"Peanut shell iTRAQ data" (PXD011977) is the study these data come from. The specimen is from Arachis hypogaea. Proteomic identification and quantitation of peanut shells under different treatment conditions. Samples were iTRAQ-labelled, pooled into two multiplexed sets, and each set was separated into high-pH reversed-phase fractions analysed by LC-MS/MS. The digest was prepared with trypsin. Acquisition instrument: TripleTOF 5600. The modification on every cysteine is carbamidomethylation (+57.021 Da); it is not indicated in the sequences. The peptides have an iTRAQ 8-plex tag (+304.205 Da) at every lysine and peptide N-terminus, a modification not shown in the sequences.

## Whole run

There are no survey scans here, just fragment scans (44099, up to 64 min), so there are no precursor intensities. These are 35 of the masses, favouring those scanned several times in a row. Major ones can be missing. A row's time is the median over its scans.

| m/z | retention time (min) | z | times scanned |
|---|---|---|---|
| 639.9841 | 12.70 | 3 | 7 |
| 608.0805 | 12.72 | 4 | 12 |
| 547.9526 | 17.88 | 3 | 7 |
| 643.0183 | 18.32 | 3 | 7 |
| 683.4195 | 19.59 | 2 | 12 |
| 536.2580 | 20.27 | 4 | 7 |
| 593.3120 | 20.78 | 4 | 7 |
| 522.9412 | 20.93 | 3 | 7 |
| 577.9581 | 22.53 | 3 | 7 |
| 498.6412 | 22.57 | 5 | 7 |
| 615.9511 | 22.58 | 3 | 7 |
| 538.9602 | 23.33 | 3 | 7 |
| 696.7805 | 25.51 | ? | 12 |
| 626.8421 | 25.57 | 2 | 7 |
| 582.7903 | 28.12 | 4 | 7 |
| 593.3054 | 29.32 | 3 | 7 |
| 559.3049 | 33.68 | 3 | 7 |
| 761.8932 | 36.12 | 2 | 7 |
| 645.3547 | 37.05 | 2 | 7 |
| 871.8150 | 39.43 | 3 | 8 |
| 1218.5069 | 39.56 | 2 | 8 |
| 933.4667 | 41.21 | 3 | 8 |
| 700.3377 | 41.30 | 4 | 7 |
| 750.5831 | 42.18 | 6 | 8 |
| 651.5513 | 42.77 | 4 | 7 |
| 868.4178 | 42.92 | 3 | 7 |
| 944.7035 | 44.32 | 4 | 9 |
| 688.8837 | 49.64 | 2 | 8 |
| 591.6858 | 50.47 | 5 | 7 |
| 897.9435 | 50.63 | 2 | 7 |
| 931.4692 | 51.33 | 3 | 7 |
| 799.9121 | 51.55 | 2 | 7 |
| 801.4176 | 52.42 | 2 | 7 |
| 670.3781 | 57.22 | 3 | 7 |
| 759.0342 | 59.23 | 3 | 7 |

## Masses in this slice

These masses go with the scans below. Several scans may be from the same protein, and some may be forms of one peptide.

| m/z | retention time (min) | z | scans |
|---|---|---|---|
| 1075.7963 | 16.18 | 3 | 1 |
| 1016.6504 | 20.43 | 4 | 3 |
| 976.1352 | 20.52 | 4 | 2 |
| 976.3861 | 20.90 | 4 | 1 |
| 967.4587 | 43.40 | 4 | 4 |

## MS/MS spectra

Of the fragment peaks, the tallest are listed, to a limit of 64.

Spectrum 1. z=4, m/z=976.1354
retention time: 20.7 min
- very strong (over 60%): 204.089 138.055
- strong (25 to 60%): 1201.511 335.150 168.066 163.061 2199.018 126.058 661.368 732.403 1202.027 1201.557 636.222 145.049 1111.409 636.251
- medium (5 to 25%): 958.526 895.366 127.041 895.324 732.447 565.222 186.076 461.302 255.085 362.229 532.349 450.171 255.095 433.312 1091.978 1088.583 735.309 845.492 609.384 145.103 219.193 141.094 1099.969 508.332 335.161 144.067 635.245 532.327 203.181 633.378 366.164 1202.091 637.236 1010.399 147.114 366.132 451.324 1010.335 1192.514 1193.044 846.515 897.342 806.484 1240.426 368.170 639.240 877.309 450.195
Assigned peaks:
138.055  oxonium HexNAc fragment
144.067  oxonium HexNAc fragment
168.066  oxonium HexNAc-2H2O
186.076  oxonium HexNAc-H2O
204.089  oxonium HexNAc
335.150  y2
362.229  b1
433.312  a2
450.171  y3
461.302  b2
532.349  b3
636.251  y5
735.309  y6
845.492  b6
895.324  y7
1088.583  b8
1111.409  y9
1201.557  Y1^2+
2199.018  Y0
Top candidate: GVAEALNETDCVADDCR carrying about 1703 Da of N-glycan of unsettled composition, probability 0.90

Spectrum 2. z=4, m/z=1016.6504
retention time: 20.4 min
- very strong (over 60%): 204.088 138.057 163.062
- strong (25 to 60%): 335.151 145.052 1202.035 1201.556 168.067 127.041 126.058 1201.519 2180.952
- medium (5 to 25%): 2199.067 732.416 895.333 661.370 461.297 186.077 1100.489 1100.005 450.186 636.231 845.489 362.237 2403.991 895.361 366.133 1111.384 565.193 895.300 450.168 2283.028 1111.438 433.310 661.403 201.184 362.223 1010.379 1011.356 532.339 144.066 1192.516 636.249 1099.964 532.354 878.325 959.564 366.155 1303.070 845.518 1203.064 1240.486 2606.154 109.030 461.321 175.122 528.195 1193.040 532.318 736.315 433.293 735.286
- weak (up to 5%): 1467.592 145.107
Assigned peaks:
138.057  oxonium HexNAc fragment
144.066  oxonium HexNAc fragment
168.067  oxonium HexNAc-2H2O
175.122  y1
186.077  oxonium HexNAc-H2O
204.088  oxonium HexNAc
335.151  y2
362.237  b1
366.133  oxonium HexHexNAc
433.310  a2
450.168  y3
461.297  b2
528.195  oxonium Hex2HexNAc
532.339  b3
565.193  y4
636.249  y5
661.370  b4
732.416  b5
845.518  b6
878.325  y7-17
895.333  y7
959.564  b7
1010.379  y8
1100.005  Y0^2+
1201.556  Y1^2+
1303.070  Y2^2+
1467.592  y12
Top candidate: GVAEALNETDCVADDCR carrying about 1865 Da of N-glycan of unsettled composition, probability 0.90

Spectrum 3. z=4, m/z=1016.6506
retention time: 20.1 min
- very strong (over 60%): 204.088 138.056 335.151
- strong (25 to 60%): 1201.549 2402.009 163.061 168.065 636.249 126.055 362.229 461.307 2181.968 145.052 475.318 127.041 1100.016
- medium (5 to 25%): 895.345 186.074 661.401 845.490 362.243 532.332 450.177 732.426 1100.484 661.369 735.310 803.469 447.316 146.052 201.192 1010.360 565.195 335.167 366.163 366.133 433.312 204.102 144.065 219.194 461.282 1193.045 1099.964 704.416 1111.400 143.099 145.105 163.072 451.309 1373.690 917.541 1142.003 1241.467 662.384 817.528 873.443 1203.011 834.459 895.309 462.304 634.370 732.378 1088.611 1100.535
Assigned peaks:
138.056  oxonium HexNAc fragment
144.065  oxonium HexNAc fragment
168.065  oxonium HexNAc-2H2O
186.074  oxonium HexNAc-H2O
204.088  oxonium HexNAc
335.151  y2
362.229  b1
366.133  oxonium HexHexNAc
433.312  a2
450.177  y3
461.307  b2
532.332  b3
565.195  y4
636.249  y5
732.426  b5
735.310  y6
845.490  b6
895.345  y7
1010.360  y8
1100.016  Y0^2+
1111.400  y9
1201.549  Y1^2+
Top candidate: GVAEALNETDCVADDCR plus an N-glycan near 1865 Da; its composition is open, probability 0.90

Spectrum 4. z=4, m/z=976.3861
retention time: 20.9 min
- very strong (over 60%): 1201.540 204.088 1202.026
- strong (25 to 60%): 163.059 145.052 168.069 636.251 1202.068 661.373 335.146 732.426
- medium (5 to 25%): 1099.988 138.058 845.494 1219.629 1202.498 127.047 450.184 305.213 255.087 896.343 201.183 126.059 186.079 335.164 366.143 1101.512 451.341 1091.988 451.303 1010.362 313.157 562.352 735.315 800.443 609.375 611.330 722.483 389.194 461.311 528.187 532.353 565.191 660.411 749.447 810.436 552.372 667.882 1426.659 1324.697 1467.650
Assigned peaks:
168.069  oxonium HexNAc-2H2O
186.079  oxonium HexNAc-H2O
204.088  oxonium HexNAc
305.213  cleaved tag
335.146  y2
366.143  oxonium HexHexNAc
450.184  y3
461.311  b2
528.187  oxonium Hex2HexNAc
636.251  y5
661.373  b4
732.426  b5
735.315  y6
845.494  b6
1010.362  y8
1099.988  Y0^2+
1201.540  Y1^2+
Top candidate: GVAEALNETDCVADDCR, glycosylated (about 1703 Da of glycan, composition uncertain), taking the precursor as the M+1 isotope peak, probability 0.90

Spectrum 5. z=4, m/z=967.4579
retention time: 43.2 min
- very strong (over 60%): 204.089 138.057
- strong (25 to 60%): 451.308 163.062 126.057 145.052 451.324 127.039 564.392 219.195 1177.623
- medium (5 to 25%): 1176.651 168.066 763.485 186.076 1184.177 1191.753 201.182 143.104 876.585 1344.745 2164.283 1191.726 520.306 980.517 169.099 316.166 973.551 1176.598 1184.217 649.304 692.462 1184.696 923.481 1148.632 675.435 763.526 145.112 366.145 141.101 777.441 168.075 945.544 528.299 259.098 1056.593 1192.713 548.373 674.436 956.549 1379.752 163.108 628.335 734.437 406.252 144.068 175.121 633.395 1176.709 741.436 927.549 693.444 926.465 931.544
Assigned peaks:
138.057  oxonium HexNAc fragment
141.101  int PA-28
144.068  oxonium HexNAc fragment
168.066  oxonium HexNAc-2H2O
169.099  int PA
186.076  oxonium HexNAc-H2O
204.089  oxonium HexNAc
316.166  int PAF
366.145  oxonium HexHexNAc
451.324  y1
520.306  b2
564.392  y2
633.395  b3
675.435  y3-17
692.462  y3
763.485  y4
777.441  b5
876.585  y5
956.549  b7-17
973.551  b7
1184.177  Y1^2+
1191.753  y8
2164.283  Y0
Top candidate: TNISGPVPAFLAQLK plus an N-glycan near 1703 Da; its composition is open, probability 0.90

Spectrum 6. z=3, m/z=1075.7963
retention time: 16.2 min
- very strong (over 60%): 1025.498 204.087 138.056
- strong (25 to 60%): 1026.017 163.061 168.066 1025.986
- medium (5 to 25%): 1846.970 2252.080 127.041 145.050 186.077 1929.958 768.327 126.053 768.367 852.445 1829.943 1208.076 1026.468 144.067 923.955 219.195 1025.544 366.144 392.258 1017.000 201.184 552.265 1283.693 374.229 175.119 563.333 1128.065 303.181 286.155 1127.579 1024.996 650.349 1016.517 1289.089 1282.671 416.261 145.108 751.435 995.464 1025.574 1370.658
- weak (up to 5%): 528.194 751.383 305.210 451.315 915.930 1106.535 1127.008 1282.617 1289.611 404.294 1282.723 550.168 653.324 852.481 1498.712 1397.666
Assigned peaks:
138.056  oxonium HexNAc fragment
144.067  oxonium HexNAc fragment
168.066  oxonium HexNAc-2H2O
175.119  y1
186.077  oxonium HexNAc-H2O
204.087  oxonium HexNAc
286.155  y2-17
303.181  y2
305.210  cleaved tag
366.144  oxonium HexHexNAc
416.261  y3
528.194  oxonium Hex2HexNAc
552.265  b2
563.333  y4
650.349  y5
653.324  b3
852.445  y7
923.955  Y0^2+
995.464  b6
1025.498  Y1^2+
1208.076  Y3^2+
1289.089  Y4^2+
Top candidate: SCTDLNTTSFIQR with an N-glycan of about 1378 Da, composition not settled, probability 0.90

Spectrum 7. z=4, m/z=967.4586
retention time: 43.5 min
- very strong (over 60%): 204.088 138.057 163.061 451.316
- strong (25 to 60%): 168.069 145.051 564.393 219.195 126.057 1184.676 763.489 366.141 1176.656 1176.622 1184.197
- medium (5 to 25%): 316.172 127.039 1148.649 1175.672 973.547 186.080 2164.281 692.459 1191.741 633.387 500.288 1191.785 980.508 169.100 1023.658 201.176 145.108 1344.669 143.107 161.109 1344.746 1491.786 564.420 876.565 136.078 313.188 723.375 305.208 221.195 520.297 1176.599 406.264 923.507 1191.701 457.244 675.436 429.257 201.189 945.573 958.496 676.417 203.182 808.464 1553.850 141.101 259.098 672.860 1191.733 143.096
Assigned peaks:
138.057  oxonium HexNAc fragment
186.080  oxonium HexNAc-H2O
204.088  oxonium HexNAc
305.208  cleaved tag
366.141  oxonium HexHexNAc
406.264  b1
451.316  y1
520.297  b2
564.393  y2
633.387  b3
675.436  y3-17
692.459  y3
763.489  y4
876.565  y5
973.547  b7
1023.658  y6
1184.197  Y1^2+
1191.741  y8
2164.281  Y0
Top candidate: TNISGPVPAFLAQLK, glycosylated (about 1703 Da of glycan, composition uncertain), probability 0.90

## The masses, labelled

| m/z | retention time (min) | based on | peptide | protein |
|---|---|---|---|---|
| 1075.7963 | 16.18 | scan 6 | SCTDLNTTSFIQR with an N-glycan of about 1378 Da, composition not settled | Calcineurin-like phosphoesterase domain-containing protein (A0A444YLN6) |
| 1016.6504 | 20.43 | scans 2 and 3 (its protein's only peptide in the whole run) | GVAEALNETDCVADDCR carrying about 1865 Da of N-glycan of unsettled composition | Alpha-mannosidase (A0A445CTA4) (rests on one peptide) |
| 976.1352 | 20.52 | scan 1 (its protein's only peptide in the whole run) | GVAEALNETDCVADDCR with an N-glycan of about 1703 Da, composition not settled | Alpha-mannosidase (A0A445CTA4) (rests on one peptide) |
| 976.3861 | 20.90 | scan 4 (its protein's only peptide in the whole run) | GVAEALNETDCVADDCR with an N-glycan of about 1703 Da, composition not settled, taking the precursor as the M+1 isotope peak | Alpha-mannosidase (A0A445CTA4) (rests on one peptide) |
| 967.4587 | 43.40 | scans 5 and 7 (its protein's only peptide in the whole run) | TNISGPVPAFLAQLK with an N-glycan of about 1703 Da, composition not settled | Leucine-rich repeat-containing N-terminal plant-type domain-containing protein (A0A445CLA4) (rests on one peptide) |